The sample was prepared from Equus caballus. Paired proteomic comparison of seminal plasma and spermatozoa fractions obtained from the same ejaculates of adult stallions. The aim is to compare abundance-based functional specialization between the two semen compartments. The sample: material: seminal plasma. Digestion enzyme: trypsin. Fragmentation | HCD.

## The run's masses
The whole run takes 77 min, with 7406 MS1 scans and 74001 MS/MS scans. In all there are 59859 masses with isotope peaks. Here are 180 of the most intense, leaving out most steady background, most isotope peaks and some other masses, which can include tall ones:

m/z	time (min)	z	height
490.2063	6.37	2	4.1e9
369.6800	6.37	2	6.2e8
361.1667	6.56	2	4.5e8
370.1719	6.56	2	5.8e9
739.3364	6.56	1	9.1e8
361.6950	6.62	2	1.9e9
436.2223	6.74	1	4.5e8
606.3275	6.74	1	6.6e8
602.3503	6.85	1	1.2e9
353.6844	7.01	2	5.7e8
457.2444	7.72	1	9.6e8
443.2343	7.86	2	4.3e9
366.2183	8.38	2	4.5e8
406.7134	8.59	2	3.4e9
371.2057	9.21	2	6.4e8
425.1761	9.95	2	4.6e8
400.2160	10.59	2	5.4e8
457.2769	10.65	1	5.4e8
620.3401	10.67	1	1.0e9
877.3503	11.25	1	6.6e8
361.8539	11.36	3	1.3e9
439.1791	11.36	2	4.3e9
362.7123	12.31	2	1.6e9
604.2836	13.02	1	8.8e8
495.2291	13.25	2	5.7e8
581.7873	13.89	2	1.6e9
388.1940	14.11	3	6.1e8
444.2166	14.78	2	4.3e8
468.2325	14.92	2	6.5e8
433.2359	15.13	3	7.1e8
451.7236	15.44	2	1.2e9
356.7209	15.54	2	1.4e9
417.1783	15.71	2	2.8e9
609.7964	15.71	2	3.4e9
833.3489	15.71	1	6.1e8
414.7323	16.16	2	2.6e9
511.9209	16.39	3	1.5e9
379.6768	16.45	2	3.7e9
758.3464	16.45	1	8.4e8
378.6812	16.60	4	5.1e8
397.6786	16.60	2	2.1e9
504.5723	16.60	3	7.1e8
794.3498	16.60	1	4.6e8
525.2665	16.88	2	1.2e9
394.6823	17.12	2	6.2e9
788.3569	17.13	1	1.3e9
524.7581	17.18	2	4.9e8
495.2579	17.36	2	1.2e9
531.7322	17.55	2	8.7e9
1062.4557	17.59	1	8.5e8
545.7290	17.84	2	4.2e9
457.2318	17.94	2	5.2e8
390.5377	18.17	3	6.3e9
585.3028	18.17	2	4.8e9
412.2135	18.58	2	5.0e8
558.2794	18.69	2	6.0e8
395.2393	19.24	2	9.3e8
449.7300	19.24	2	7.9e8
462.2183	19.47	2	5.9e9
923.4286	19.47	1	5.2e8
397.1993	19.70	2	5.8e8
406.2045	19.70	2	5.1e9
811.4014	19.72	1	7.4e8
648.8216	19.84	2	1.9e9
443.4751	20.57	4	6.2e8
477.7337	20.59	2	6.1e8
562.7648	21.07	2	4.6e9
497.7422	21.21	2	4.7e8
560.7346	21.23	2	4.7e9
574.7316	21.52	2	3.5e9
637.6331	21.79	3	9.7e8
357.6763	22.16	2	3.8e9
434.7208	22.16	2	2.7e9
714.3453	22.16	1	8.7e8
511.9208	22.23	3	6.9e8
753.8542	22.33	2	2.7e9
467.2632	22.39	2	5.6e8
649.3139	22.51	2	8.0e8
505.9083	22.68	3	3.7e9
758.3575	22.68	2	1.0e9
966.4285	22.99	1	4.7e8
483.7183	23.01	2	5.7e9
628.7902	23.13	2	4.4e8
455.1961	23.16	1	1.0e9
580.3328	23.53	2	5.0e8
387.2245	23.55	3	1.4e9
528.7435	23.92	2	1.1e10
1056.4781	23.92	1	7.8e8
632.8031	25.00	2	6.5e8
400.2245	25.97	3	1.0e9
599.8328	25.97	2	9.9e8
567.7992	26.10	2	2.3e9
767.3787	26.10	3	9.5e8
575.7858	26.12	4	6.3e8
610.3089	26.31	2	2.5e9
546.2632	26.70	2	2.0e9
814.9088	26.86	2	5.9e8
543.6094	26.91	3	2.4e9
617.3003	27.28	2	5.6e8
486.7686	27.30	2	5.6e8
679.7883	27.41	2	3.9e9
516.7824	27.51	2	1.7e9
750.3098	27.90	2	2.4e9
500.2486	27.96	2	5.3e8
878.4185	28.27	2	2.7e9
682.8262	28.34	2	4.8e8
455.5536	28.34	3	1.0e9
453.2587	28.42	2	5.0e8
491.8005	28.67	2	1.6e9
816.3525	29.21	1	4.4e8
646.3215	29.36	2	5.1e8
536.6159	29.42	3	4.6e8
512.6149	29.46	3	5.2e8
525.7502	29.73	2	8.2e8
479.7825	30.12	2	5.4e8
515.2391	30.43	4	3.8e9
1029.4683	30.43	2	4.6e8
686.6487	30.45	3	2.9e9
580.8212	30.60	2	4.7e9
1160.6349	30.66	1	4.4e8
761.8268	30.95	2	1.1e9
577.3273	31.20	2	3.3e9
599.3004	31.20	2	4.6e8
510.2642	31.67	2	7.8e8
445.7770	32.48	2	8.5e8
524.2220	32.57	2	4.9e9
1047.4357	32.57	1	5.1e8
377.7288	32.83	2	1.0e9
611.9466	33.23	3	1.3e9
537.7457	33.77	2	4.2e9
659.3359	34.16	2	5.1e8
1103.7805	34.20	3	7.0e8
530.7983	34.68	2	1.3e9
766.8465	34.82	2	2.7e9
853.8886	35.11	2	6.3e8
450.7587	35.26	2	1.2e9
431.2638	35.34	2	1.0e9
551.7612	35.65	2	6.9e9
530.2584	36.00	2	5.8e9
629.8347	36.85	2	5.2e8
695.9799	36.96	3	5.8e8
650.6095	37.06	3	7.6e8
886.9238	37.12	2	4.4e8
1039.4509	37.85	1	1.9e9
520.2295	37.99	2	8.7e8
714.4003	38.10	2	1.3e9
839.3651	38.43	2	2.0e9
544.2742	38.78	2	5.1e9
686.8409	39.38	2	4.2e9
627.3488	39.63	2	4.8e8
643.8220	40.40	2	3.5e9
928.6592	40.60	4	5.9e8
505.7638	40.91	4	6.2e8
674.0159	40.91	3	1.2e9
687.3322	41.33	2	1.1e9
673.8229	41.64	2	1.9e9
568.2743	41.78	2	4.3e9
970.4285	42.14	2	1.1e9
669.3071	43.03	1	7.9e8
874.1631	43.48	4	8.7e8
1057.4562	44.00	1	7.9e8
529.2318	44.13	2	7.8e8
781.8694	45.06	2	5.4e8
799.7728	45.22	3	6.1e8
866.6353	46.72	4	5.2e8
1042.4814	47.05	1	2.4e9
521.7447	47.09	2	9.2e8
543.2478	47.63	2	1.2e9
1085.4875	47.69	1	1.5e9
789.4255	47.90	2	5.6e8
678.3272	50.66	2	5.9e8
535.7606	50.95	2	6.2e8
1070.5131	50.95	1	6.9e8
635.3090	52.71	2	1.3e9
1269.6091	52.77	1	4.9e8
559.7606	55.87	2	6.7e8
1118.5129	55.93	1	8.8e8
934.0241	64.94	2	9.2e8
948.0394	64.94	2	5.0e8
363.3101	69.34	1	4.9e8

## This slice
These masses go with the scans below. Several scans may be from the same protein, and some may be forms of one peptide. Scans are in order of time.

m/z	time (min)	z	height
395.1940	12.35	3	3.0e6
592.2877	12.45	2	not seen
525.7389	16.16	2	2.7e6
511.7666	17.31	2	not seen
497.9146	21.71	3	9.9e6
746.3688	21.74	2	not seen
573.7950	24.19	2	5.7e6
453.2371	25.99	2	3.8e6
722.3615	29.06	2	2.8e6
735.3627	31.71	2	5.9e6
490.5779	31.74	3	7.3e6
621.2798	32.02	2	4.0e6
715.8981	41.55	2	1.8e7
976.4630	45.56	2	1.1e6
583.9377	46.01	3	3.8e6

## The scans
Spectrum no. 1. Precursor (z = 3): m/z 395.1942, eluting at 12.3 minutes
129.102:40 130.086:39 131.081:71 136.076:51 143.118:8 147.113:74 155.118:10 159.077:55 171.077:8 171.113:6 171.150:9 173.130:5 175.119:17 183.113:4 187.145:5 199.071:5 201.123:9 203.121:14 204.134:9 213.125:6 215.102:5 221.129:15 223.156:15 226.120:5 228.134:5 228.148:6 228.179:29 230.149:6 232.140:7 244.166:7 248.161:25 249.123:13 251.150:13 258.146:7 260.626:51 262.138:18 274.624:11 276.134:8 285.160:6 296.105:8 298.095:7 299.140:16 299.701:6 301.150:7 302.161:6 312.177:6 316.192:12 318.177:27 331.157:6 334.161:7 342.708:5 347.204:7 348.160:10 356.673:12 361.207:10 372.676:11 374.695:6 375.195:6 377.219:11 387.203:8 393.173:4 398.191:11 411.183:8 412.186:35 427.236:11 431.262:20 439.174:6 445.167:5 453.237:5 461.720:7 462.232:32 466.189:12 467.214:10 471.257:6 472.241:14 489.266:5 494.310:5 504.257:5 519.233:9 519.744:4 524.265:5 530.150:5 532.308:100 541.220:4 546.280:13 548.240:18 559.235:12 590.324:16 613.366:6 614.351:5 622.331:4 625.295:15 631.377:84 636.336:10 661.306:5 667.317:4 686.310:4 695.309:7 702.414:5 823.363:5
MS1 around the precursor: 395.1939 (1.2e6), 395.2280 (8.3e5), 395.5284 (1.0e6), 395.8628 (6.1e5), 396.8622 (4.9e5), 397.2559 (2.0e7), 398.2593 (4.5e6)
Annotated peaks:
y1 147.113
y2 262.138
y3 361.207
y4 489.266
y5 636.336
y6^2 387.203
y7^2 467.214
b2 251.150
b3 411.183
b4 548.240
b4^2 274.624
b5 695.309
b5^2 348.160
b6 823.363
b6^2 412.186
b7^2 461.720
b8^2 519.233
y1-H2O 129.102
y1-NH3 130.086
y4-H2O 471.257
y4-NH3 472.241
b3-H2O 393.173
a2 223.156
a5 667.317
C[+57.0215]HF internal 445.167
Top hit: HIC[+57.0215]HFQVDK
Confidence in the match: confident
Protein: Dipeptidyl peptidase 4 (DPP4, A0A3Q2I3I7)
Looks chimeric with: SIGTLGNK, charge 2, m/z 395.23; its peaks: b2 201.123, b3 258.146, y3 318.177, y4 431.262, y5 532.308, y7 702.414

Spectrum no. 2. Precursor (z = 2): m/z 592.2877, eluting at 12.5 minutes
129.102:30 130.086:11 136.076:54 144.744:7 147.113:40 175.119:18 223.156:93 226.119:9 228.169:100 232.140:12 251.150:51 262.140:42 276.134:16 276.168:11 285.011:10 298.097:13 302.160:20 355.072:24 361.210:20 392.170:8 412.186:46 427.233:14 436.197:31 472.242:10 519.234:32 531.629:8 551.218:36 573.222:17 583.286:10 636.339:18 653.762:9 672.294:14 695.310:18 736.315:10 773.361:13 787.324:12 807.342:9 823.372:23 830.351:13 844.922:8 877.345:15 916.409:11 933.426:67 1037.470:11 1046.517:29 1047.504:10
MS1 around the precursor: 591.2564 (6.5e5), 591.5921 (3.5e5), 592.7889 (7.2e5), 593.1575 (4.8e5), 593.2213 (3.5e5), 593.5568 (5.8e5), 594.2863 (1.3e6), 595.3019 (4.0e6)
The same neutral mass as scan 1, at another charge and at about the same time. The peaks in common include scan 1's b5, b6, b6^2, b8^2, y1, y2, y3 and y5.
Annotated peaks:
y1 147.113
y2 262.140
y3 361.210
y5 636.339
y7 933.426
y8 1046.517
b2 251.150
b5 695.310
b6 823.372
b6^2 412.186
b8 1037.470
b8^2 519.234
y1-H2O 129.102
y1-NH3 130.086
y4-NH3 472.242
y7-NH3 916.409
a2 223.156
prec-H2O^2 583.286
FQ internal 276.134
C[+57.0215]H internal 298.097
C[+57.0215]HFQ internal 573.222
Top hit: HIC[+57.0215]HFQVDK
Confidence in the match: confident
Protein: Dipeptidyl peptidase 4 (DPP4, A0A3Q2I3I7)

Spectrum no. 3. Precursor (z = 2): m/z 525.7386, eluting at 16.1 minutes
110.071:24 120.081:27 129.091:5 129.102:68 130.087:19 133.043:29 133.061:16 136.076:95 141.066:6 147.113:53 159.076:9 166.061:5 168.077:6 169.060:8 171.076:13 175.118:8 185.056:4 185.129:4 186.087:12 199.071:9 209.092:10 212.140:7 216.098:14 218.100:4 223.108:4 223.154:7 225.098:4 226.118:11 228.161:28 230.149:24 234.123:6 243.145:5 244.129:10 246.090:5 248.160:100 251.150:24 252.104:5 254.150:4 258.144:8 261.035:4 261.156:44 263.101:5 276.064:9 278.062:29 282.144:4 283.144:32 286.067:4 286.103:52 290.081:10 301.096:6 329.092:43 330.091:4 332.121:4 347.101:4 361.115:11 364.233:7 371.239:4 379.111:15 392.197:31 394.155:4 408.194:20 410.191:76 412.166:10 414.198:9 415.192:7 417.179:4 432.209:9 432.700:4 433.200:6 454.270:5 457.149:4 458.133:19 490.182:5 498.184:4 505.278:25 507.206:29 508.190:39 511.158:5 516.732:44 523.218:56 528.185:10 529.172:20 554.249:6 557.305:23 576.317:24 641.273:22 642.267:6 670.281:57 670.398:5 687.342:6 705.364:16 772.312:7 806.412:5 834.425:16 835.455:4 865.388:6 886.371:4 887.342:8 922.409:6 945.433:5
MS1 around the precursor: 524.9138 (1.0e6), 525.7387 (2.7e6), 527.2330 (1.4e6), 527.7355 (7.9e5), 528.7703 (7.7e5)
Annotated peaks:
y1 147.113
y2 261.156
y3 392.197
y4 505.278
y5 576.317
y6 705.364
y7 865.388
y7^2 433.200
y8 922.409
b2 186.087
y1-H2O 129.102
y1-NH3 130.087
y2-H2O 243.145
y2-NH3 244.129
y6-H2O 687.342
b2-H2O 168.077
b2-NH3 169.060
b3-NH3 329.092
b4-H2O 457.149
b4-NH3 458.133
b5-H2O 528.185
b5-NH3 529.172
b6-H2O 641.273
b7-H2O 772.312
b8-NH3 887.342
prec-H2O^2 516.732
GC[+57.0215]E internal 347.101
C[+57.0215]EA internal 361.115
imm C(cam) 133.043
Top hit: QGC[+57.0215]EALMNK
Confidence in the match: confident
Protein: Frizzled class receptor 7 (FZD7, A0A3Q2I4Z2)

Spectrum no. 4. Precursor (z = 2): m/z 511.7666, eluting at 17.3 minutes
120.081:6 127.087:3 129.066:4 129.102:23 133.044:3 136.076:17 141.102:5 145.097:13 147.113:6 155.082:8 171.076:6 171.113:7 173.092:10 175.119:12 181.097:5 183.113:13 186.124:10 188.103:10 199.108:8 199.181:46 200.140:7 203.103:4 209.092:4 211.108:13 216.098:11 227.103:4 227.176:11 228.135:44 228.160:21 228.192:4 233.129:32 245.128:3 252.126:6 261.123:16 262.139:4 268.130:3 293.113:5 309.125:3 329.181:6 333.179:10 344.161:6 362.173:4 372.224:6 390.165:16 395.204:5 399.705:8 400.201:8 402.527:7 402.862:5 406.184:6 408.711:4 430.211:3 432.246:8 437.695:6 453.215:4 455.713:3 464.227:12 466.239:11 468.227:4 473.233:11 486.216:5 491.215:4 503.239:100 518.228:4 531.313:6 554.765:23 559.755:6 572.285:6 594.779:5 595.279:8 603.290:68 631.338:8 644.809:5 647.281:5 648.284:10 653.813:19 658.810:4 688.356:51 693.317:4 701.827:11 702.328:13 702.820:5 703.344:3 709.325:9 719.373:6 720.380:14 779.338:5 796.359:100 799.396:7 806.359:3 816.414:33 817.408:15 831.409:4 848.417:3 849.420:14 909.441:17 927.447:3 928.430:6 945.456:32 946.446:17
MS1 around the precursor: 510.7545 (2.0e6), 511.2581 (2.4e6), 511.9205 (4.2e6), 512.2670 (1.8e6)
Annotated peaks:
y1 175.119
y3 395.204
y4 466.239
y5 595.279
y6 709.325
y7 796.359
y8 909.441
b2 227.176
b8 848.417
y7-NH3 779.338
y7-NH3^2 390.165
a2 199.181
imm Y 136.076
Top hit: IISNEAGYR
Confidence in the match: confident
Protein: Dipeptidyl peptidase 4 (DPP4, A0A3Q2I3I7)
Looks chimeric with: ATEGMVVADK, charge 2, m/z 510.75; its peaks: y1 147.113, b2 173.092, y2 262.139, y3 333.179, y4 432.246, y5 531.313, y7 719.373

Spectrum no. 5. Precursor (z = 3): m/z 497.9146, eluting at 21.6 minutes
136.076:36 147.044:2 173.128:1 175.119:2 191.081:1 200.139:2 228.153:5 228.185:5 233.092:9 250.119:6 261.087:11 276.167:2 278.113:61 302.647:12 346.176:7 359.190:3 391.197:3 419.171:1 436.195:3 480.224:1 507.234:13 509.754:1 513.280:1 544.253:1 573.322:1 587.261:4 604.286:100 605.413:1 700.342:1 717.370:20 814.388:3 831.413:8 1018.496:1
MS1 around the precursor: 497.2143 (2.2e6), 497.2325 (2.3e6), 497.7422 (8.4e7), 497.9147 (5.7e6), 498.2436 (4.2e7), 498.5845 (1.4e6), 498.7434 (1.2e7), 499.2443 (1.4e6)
Annotated peaks:
y1 175.119
y8 1018.496
y8^2 509.754
a2 173.128
Top hit: VTC[+57.0215]LSC[+57.0215]ELKPER
Confidence in the match: tentative
Protein: Dipeptidyl peptidase 4 (DPP4, A0A3Q2I3I7), if the peptide is right
Looks chimeric with: YNLPAC[+57.0215]TR, charge 2, m/z 497.74; its peaks: y2 276.167, b2 278.113, b3 391.197, y3 436.195, y4 507.234, y5 604.286, y6 717.370, y7 831.413

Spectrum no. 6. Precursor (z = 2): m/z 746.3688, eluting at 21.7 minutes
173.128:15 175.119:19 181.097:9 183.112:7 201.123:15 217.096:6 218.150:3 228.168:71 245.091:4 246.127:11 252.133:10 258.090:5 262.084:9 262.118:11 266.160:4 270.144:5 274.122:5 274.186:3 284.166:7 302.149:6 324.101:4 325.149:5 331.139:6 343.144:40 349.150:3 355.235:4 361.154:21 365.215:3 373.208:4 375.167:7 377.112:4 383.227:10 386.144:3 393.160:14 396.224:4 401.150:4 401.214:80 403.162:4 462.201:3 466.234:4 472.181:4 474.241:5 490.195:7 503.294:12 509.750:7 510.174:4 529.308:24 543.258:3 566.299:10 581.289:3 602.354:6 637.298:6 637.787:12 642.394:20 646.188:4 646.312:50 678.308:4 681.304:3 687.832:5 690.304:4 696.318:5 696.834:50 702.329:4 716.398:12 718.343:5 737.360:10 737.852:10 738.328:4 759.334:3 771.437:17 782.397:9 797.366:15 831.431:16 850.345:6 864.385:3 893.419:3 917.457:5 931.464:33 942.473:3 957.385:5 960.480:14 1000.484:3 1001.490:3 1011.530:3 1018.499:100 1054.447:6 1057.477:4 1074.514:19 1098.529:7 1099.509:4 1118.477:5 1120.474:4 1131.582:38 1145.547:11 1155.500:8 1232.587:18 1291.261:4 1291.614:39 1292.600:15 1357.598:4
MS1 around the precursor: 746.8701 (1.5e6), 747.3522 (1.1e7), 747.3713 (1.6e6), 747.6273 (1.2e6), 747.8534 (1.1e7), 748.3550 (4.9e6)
Annotated peaks:
y1 175.119
y3 401.214
y4 529.308
y5 642.394
y6 771.437
y7 931.464
y7^2 466.234
y8 1018.499
y8^2 509.750
y9 1131.582
y9^2 566.299
y10 1291.614
y10^2 646.312
y11^2 696.834
b2 201.123
b3 361.154
b4 474.241
b7 850.345
y8-H2O 1000.484
y10-H2O^2 637.298
y11-H2O^2 687.832
b2-H2O 183.112
b3-H2O 343.144
b5-H2O 543.258
a2 173.128
prec-H2O^2 737.360
prec-NH3^2 737.852
C[+57.0215]L-CO internal 246.127
TC[+57.0215] internal 262.084
C[+57.0215]L internal 274.122
TC[+57.0215]L internal 375.167
SC[+57.0215]E internal 377.112
C[+57.0215]EL internal 403.162
TC[+57.0215]LS internal 462.201
LSC[+57.0215]E internal 490.195
y8-H2O 13C 1001.490
Top hit: VTC[+57.0215]LSC[+57.0215]ELKPER
Confidence in the match: confident
Protein: Dipeptidyl peptidase 4 (DPP4, A0A3Q2I3I7)
Looks chimeric with: FNSANEDNVTQVR, charge 2, m/z 747.35; its peaks: b2 262.118, y2 274.186, b3 349.150, y4 503.294, y7 831.431, y8 960.480, y9 1074.514, y10 1145.547, y11 1232.587

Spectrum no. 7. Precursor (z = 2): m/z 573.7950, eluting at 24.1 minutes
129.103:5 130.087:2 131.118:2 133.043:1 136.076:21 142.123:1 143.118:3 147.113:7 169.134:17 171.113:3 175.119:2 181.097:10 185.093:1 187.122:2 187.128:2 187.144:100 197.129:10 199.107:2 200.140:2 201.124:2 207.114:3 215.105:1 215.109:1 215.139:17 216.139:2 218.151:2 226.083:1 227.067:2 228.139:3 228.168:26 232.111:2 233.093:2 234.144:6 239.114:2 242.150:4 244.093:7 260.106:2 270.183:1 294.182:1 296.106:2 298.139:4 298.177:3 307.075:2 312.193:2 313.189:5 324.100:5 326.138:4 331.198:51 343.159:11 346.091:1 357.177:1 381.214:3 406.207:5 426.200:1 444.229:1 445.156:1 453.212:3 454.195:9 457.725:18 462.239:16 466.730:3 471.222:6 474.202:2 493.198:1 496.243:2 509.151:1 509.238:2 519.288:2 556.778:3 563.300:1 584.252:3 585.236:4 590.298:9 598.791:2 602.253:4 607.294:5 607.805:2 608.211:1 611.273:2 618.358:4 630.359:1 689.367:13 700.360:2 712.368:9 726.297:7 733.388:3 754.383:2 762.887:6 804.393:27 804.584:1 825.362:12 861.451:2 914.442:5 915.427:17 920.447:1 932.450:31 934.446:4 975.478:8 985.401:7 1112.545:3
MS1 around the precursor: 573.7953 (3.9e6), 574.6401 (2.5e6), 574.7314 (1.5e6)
Annotated peaks:
y1 147.113
y2 234.144
y3 331.198
y4 462.239
y5 590.298
y6 689.367
y7 804.393
y8 932.450
y8^2 466.730
b2 215.139
y1-H2O 129.103
y1-NH3 130.087
y3-H2O 313.189
y4-H2O 444.229
y8-H2O 914.442
y8-NH3 915.427
y8-H2O^2 457.725
b2-H2O 197.129
a2 187.144
PS internal 185.093
DV internal 215.105
QM-CO internal 232.111
LQ internal 242.150
QD internal 244.093
QM internal 260.106
QDV internal 343.159
LQD internal 357.177
QDVQ internal 471.222
DVQM internal 474.202
Top hit: TLQDVQMPSK
Confidence in the match: confident
Protein: Dipeptidyl peptidase 4 (DPP4, A0A3Q2I3I7)
Looks chimeric with: YC[+57.0215]VDDDYAK, charge 2, m/z 574.73; its peaks: y2 218.151, b2 324.100, y3 381.214, y4 496.243, y6 726.297, y7 825.362, y8 985.401

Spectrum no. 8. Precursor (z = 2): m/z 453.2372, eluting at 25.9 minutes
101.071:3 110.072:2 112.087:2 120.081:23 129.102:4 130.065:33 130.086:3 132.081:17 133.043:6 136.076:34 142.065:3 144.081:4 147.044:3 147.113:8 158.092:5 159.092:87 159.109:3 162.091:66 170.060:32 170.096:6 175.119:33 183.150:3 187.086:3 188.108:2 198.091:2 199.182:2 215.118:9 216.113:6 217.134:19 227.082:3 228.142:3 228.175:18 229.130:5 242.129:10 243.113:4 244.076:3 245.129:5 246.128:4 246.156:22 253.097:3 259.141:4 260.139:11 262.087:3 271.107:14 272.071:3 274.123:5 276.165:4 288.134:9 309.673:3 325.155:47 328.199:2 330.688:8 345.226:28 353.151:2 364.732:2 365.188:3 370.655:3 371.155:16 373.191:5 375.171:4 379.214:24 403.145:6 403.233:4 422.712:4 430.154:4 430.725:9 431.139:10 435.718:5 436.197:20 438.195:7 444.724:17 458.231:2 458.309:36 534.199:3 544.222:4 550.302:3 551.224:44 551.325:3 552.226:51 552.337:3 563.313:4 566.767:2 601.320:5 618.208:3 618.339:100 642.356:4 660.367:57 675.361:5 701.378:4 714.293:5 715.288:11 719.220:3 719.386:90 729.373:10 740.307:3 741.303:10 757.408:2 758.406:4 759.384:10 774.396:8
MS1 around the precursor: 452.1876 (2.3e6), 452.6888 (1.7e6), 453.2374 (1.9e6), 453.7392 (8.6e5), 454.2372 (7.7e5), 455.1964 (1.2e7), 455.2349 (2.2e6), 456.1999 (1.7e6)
Annotated peaks:
y1 175.119
y2 246.156
y3 345.226
y4 458.309
y5 618.339
y5^2 309.673
y6 719.386
b2 288.134
y1-NH3 158.092
y2-NH3 229.130
y3-NH3 328.199
y6-H2O 701.378
b3-H2O 430.154
a2 260.139
prec-NH3^2 444.724
C[+57.0215]LV internal 373.191
TC[+57.0215]L internal 375.171
imm R-NH3 112.087
imm C(cam) 133.043
imm W 159.092
Top hit: WTC[+57.0215]LVAR
Confidence in the match: confident
Protein: Dipeptidyl peptidase 4 (DPP4, A0A3Q2I3I7)

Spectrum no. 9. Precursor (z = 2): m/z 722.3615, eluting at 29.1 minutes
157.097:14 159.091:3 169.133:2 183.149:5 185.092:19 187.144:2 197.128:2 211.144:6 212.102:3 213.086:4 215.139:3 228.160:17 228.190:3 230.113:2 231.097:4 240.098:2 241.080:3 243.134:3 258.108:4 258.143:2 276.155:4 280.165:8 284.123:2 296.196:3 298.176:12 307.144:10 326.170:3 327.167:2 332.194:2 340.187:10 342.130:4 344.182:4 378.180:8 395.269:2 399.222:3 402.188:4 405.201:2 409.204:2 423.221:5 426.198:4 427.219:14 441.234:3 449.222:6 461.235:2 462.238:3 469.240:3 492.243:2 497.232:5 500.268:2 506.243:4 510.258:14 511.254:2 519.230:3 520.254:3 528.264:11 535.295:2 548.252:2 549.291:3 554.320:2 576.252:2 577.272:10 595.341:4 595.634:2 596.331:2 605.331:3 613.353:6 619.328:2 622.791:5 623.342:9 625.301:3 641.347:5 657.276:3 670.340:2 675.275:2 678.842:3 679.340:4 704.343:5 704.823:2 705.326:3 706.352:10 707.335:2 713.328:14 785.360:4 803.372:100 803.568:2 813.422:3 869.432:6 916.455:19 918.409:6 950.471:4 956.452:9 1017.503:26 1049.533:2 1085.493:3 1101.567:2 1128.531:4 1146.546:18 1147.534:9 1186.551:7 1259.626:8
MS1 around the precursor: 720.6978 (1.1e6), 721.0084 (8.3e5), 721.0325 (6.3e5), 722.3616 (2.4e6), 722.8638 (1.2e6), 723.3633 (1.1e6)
Annotated peaks:
y2 307.144
y3 378.180
y4 449.222
y5 520.254
y6 577.272
y8 803.372
y8^2 402.188
y9 916.455
y10 1017.503
y11 1146.546
y12 1259.626
y13^2 678.842
b2 185.092
b3 298.176
b4 427.219
b5 528.264
b6 641.347
y8-H2O 785.360
y11-H2O 1128.531
y13-NH3^2 670.340
b3-H2O 280.165
b4-H2O 409.204
b5-H2O 510.258
b6-H2O 623.342
a2 157.097
a4 399.222
a5 500.268
a6 613.353
PL-CO internal 183.149
TL-CO internal 187.144
TL-H2O internal 197.128
PL internal 211.144
ET-H2O internal 213.086
TL internal 215.139
ET internal 231.097
EGA-H2O internal 240.098
LE internal 243.134
EGA internal 258.108
PEG internal 284.123
LET-H2O internal 326.170
PLE internal 340.187
LET internal 344.182
PEGAA internal 426.198
PLET internal 441.234
PEGAAA internal 497.232
PLETL internal 554.320
y13^2 13C 679.340
Top hit: SPLETLPEGAAAC[+57.0215]K
Confidence in the match: confident
Protein: Gamma-interferon-inducible lysosomal thiol reductase (IFI30, F7BN14)

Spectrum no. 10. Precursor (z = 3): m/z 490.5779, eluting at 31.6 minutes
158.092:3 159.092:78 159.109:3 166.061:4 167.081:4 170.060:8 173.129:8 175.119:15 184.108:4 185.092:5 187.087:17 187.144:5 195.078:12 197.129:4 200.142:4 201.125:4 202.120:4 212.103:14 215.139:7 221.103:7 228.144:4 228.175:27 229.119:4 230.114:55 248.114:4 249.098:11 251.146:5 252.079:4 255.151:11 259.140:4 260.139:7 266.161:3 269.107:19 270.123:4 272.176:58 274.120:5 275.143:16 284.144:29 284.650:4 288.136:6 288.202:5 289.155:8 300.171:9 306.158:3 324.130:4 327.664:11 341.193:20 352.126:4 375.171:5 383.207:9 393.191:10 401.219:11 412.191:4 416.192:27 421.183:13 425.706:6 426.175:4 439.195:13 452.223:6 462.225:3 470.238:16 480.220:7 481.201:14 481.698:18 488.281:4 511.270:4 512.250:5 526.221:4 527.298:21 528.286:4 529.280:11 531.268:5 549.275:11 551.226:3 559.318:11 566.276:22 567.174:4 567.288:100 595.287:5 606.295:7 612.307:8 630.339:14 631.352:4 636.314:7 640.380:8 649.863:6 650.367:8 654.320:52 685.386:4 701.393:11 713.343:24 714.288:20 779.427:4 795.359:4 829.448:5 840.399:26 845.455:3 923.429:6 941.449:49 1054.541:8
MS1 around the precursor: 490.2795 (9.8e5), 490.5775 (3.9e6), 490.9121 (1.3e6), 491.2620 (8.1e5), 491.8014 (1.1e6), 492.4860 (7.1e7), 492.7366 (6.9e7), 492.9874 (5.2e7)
Annotated peaks:
y3 341.193
y4 470.238
y5 567.288
y5^2 284.144
y6 654.320
y6^2 327.664
y7 840.399
y8 941.449
y9 1054.541
b2 230.114
b3 416.192
b4 529.280
y2-H2O 266.161
y4-H2O 452.223
y5-H2O 549.275
y5-H2O^2 275.143
y6-H2O 636.314
y7-NH3^2 412.191
y8-H2O 923.429
y8-H2O^2 462.225
b2-H2O 212.103
b4-H2O 511.270
b4-NH3 512.250
a2 202.120
SP-H2O internal 167.081
SP internal 185.092
IT-CO internal 187.144
IT-H2O internal 197.129
IT internal 215.139
TW-CO internal 260.139
TW-H2O internal 270.123
WI-CO internal 272.176
WS internal 274.120
TW internal 288.136
WI internal 300.171
EGH internal 324.130
WIT-H2O internal 383.207
WIT internal 401.219
PEGH internal 421.183
imm W 159.092
Top hit: TQWITWSPEGHK
Confidence in the match: confident
Protein: Dipeptidyl peptidase 4 (DPP4, A0A3Q2I3I7)

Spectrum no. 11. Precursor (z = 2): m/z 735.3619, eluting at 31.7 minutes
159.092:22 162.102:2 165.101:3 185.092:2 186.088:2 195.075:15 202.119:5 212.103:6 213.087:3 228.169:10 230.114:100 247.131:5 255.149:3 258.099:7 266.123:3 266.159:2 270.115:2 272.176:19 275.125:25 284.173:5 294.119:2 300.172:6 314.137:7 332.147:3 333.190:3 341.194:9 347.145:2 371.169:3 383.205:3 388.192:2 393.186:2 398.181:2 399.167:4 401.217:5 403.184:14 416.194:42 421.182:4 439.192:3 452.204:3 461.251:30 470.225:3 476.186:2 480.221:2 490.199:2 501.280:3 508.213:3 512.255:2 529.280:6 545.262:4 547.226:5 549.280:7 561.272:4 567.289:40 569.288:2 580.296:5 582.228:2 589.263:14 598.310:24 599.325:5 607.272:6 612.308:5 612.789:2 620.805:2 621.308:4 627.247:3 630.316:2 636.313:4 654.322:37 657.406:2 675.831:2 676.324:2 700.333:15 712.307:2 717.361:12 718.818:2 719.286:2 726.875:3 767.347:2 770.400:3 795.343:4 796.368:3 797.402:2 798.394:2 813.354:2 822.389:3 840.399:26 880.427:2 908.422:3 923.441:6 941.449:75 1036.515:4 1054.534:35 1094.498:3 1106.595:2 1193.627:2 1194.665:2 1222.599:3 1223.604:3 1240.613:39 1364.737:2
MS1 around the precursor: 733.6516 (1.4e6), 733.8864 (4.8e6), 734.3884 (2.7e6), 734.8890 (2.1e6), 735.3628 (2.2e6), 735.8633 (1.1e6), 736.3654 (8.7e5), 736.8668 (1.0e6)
The same neutral mass as scan 10, at another charge and at about the same time. Shared peaks include scan 10's b3, b4, y3, y5, y6, y7, y8 and y9.
Annotated peaks:
y2 284.173
y3 341.194
y5 567.289
y6 654.322
y7 840.399
y8 941.449
y9 1054.534
y10 1240.613
y10^2 620.805
b2 230.114
b3 416.194
b4 529.280
y2-H2O 266.159
y5-H2O 549.280
y6-H2O 636.313
y7-H2O 822.389
y8-H2O 923.441
y9-H2O 1036.515
y10-H2O 1222.599
y11-H2O^2 675.831
y11-NH3^2 676.324
b2-H2O 212.103
b2-NH3 213.087
b3-H2O 398.181
b3-NH3 399.167
b4-NH3 512.255
b6-H2O 798.394
a2 202.119
a4 501.280
SP internal 185.092
WI-CO internal 272.176
WI internal 300.172
SPE internal 314.137
WSP internal 371.169
WIT-H2O internal 383.205
WIT internal 401.217
PEGH internal 421.182
imm W 159.092
y10^2 13C 621.308
y10-H2O 13C 1223.604
Top hit: TQWITWSPEGHK
Confidence in the match: confident
Protein: Dipeptidyl peptidase 4 (DPP4, A0A3Q2I3I7)

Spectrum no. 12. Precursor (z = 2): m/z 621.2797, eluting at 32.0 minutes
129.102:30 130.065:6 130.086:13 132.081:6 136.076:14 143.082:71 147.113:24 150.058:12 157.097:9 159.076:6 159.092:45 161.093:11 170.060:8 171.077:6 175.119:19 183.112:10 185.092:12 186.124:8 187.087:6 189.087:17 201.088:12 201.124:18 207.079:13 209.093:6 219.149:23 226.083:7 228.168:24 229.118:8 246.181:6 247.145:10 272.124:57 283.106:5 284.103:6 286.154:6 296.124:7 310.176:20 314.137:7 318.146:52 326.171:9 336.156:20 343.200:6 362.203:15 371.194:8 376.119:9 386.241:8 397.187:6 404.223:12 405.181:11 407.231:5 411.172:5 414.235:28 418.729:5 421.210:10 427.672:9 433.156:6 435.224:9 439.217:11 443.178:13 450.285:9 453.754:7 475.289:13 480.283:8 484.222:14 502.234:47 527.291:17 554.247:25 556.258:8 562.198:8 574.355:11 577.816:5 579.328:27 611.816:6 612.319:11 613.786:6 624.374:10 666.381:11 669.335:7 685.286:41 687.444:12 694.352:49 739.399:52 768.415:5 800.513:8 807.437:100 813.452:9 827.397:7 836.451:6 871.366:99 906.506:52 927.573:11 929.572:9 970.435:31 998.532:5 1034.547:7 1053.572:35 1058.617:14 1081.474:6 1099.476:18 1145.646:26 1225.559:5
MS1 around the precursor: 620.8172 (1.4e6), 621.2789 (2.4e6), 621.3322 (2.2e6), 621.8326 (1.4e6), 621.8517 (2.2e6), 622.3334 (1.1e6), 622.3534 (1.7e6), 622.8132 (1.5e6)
Annotated peaks:
y1 147.113
y2 310.176
y3 439.217
y4 554.247
y5 685.286
y6 871.366
y7 970.435
y8 1099.476
b2 143.082
b3 272.124
b4 371.194
y1-H2O 129.102
y1-NH3 130.086
y3-H2O 421.210
y6-NH3^2 427.672
y8-H2O 1081.474
a4 343.200
MDE internal 376.119
WMD internal 433.156
WMDE internal 562.198
imm Y 136.076
imm W 159.092
Top hit: AAEVWMDEYK
Confidence in the match: confident
Protein: Polypeptide N-acetylgalactosaminyltransferase (GALNT2, A0A9L0SRA1)
Looks chimeric with: STFVLDEFKR, charge 2, m/z 621.33; its peaks: y1 175.119, b2 189.087, b3 336.156, b4 435.224, y3 450.285, y4 579.328, y5 694.352, y6 807.437, y7 906.506, y8 1053.572

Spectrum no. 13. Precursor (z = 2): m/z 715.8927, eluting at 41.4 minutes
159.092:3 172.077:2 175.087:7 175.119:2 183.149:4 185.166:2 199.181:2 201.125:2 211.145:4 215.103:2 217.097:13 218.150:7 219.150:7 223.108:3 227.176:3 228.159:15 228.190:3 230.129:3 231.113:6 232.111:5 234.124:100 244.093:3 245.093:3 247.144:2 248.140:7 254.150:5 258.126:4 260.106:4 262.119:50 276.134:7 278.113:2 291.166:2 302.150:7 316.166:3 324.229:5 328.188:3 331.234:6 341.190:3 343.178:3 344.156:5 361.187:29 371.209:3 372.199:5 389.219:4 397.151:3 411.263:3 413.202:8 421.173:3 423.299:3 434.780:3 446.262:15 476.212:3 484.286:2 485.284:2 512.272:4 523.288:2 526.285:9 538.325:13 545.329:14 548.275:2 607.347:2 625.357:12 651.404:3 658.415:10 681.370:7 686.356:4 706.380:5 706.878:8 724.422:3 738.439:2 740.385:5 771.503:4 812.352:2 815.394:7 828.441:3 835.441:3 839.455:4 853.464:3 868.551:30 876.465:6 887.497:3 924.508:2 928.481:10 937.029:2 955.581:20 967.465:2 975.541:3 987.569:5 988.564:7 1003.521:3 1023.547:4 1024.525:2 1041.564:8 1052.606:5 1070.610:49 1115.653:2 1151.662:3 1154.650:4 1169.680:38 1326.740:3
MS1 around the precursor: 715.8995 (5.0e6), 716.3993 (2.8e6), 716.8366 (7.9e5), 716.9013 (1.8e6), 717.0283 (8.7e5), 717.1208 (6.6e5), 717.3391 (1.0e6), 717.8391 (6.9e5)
Annotated peaks:
y2 218.150
y3 331.234
y4 446.262
y5 545.329
y6 658.415
y7 771.503
y8 868.551
y8^2 434.780
y9 955.581
y10 1070.610
y11 1169.680
b2 262.119
b3 361.187
b4 476.212
y2-NH3 201.125
y10-H2O 1052.606
y11-H2O 1151.662
b2-NH3 245.093
b3-H2O 343.178
a2 234.124
PI-CO internal 183.149
II-CO internal 199.181
PI internal 211.145
VD internal 215.103
FV-CO internal 219.150
II internal 227.176
FV internal 247.144
PII internal 324.229
IVD internal 328.188
SPII internal 411.263
DSPI internal 413.202
PIIV internal 423.299
PIIVD internal 538.325
PIIVDI internal 651.404
Top hit: NFVDSPIIVDIAK
Confidence in the match: fairly confident
Protein: Glucosylceramidase (GBA1, F6WDY8)

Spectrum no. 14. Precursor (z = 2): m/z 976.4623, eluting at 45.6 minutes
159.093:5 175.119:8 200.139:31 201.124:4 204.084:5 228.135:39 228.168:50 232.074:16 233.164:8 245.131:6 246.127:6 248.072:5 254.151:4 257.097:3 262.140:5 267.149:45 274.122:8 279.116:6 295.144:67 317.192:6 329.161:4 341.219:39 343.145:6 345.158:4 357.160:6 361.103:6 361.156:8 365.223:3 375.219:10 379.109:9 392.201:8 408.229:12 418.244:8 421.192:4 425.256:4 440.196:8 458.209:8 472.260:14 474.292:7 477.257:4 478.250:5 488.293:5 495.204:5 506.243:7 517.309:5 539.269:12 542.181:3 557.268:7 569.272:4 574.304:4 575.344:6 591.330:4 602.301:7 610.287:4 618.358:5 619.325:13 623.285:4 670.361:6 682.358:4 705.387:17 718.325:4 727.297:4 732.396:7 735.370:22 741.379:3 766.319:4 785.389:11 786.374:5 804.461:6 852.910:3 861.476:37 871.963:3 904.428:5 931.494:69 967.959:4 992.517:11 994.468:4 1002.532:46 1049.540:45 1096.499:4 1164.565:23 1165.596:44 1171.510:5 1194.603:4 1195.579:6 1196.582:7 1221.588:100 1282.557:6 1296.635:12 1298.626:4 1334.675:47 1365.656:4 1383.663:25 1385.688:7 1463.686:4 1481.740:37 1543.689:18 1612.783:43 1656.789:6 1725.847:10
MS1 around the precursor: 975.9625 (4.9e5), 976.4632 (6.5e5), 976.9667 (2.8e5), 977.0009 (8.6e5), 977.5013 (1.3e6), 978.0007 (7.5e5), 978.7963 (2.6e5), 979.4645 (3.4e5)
Annotated peaks:
y2 262.140
y3 375.219
y4 474.292
y5 575.344
y6 735.370
y8 931.494
y9 1002.532
y10 1165.596
y11 1296.635
y12 1383.663
y13 1543.689
y14 1656.789
b2 295.144
b3 408.229
y10-H2O^2 574.304
y12-H2O 1365.656
a2 267.149
LC[+57.0215]S-H2O internal 343.145
PVC[+57.0215] internal 357.160
C[+57.0215]SM-H2O internal 361.103
LC[+57.0215]S internal 361.156
C[+57.0215]SM internal 379.109
FLC[+57.0215] internal 421.192
PVC[+57.0215]T internal 458.209
PVC[+57.0215]TVL internal 670.361
Top hit: FFLC[+57.0215]SMYAPVC[+57.0215]TVLDK via the M+1 peak
Confidence in the match: confident
Protein: Frizzled class receptor 7 (FZD7, A0A3Q2I4Z2)

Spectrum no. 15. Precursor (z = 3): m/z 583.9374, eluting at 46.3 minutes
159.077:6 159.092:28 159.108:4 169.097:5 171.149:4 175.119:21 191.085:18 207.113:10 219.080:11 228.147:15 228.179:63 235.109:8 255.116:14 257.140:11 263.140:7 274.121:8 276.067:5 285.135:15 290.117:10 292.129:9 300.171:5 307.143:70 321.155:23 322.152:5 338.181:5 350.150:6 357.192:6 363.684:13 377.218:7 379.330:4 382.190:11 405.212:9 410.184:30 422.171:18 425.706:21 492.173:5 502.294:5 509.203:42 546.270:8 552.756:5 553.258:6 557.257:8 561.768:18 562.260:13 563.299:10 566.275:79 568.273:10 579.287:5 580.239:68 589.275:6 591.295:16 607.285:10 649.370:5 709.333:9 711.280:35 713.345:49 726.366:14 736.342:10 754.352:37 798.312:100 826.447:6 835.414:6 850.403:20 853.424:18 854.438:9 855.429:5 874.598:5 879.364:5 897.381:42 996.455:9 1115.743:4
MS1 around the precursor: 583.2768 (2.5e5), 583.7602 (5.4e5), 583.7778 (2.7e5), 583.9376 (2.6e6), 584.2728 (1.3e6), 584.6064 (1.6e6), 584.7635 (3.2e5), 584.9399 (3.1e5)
Annotated peaks: nothing assigned
Top hit: no reliable match

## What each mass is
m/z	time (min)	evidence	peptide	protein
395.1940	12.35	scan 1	HIC[+57.0215]HFQVDK	DPP4
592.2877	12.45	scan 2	HIC[+57.0215]HFQVDK	DPP4
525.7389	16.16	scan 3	QGC[+57.0215]EALMNK	FZD7
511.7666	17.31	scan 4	IISNEAGYR	DPP4
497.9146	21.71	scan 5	VTC[+57.0215]LSC[+57.0215]ELKPER (uncertain)	DPP4, if the peptide is right
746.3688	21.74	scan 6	VTC[+57.0215]LSC[+57.0215]ELKPER	DPP4
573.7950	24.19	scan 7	TLQDVQMPSK	DPP4
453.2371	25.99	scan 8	WTC[+57.0215]LVAR	DPP4
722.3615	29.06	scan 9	SPLETLPEGAAAC[+57.0215]K	IFI30
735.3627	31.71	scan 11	TQWITWSPEGHK	DPP4
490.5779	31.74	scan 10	TQWITWSPEGHK	DPP4
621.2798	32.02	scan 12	AAEVWMDEYK	GALNT2
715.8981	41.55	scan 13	NFVDSPIIVDIAK	GBA1
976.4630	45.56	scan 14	FFLC[+57.0215]SMYAPVC[+57.0215]TVLDK via the M+1 peak	FZD7
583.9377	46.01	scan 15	unknown	-

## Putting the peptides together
- Scans 1, 2, 4, 6, 7, 8, 10 and 11: 6 peptides of Dipeptidyl peptidase 4 (DPP4, A0A3Q2I3I7). These scans cover residues 168-179, 353-359, 390-407, 458-469 and 519-528 of its 782 residues. Scan 5 may belong here too.
- Scans 3 and 14: 2 peptides of Frizzled class receptor 7 (FZD7, A0A3Q2I4Z2). These scans cover residues 100-115 and 129-137 of its 574 residues.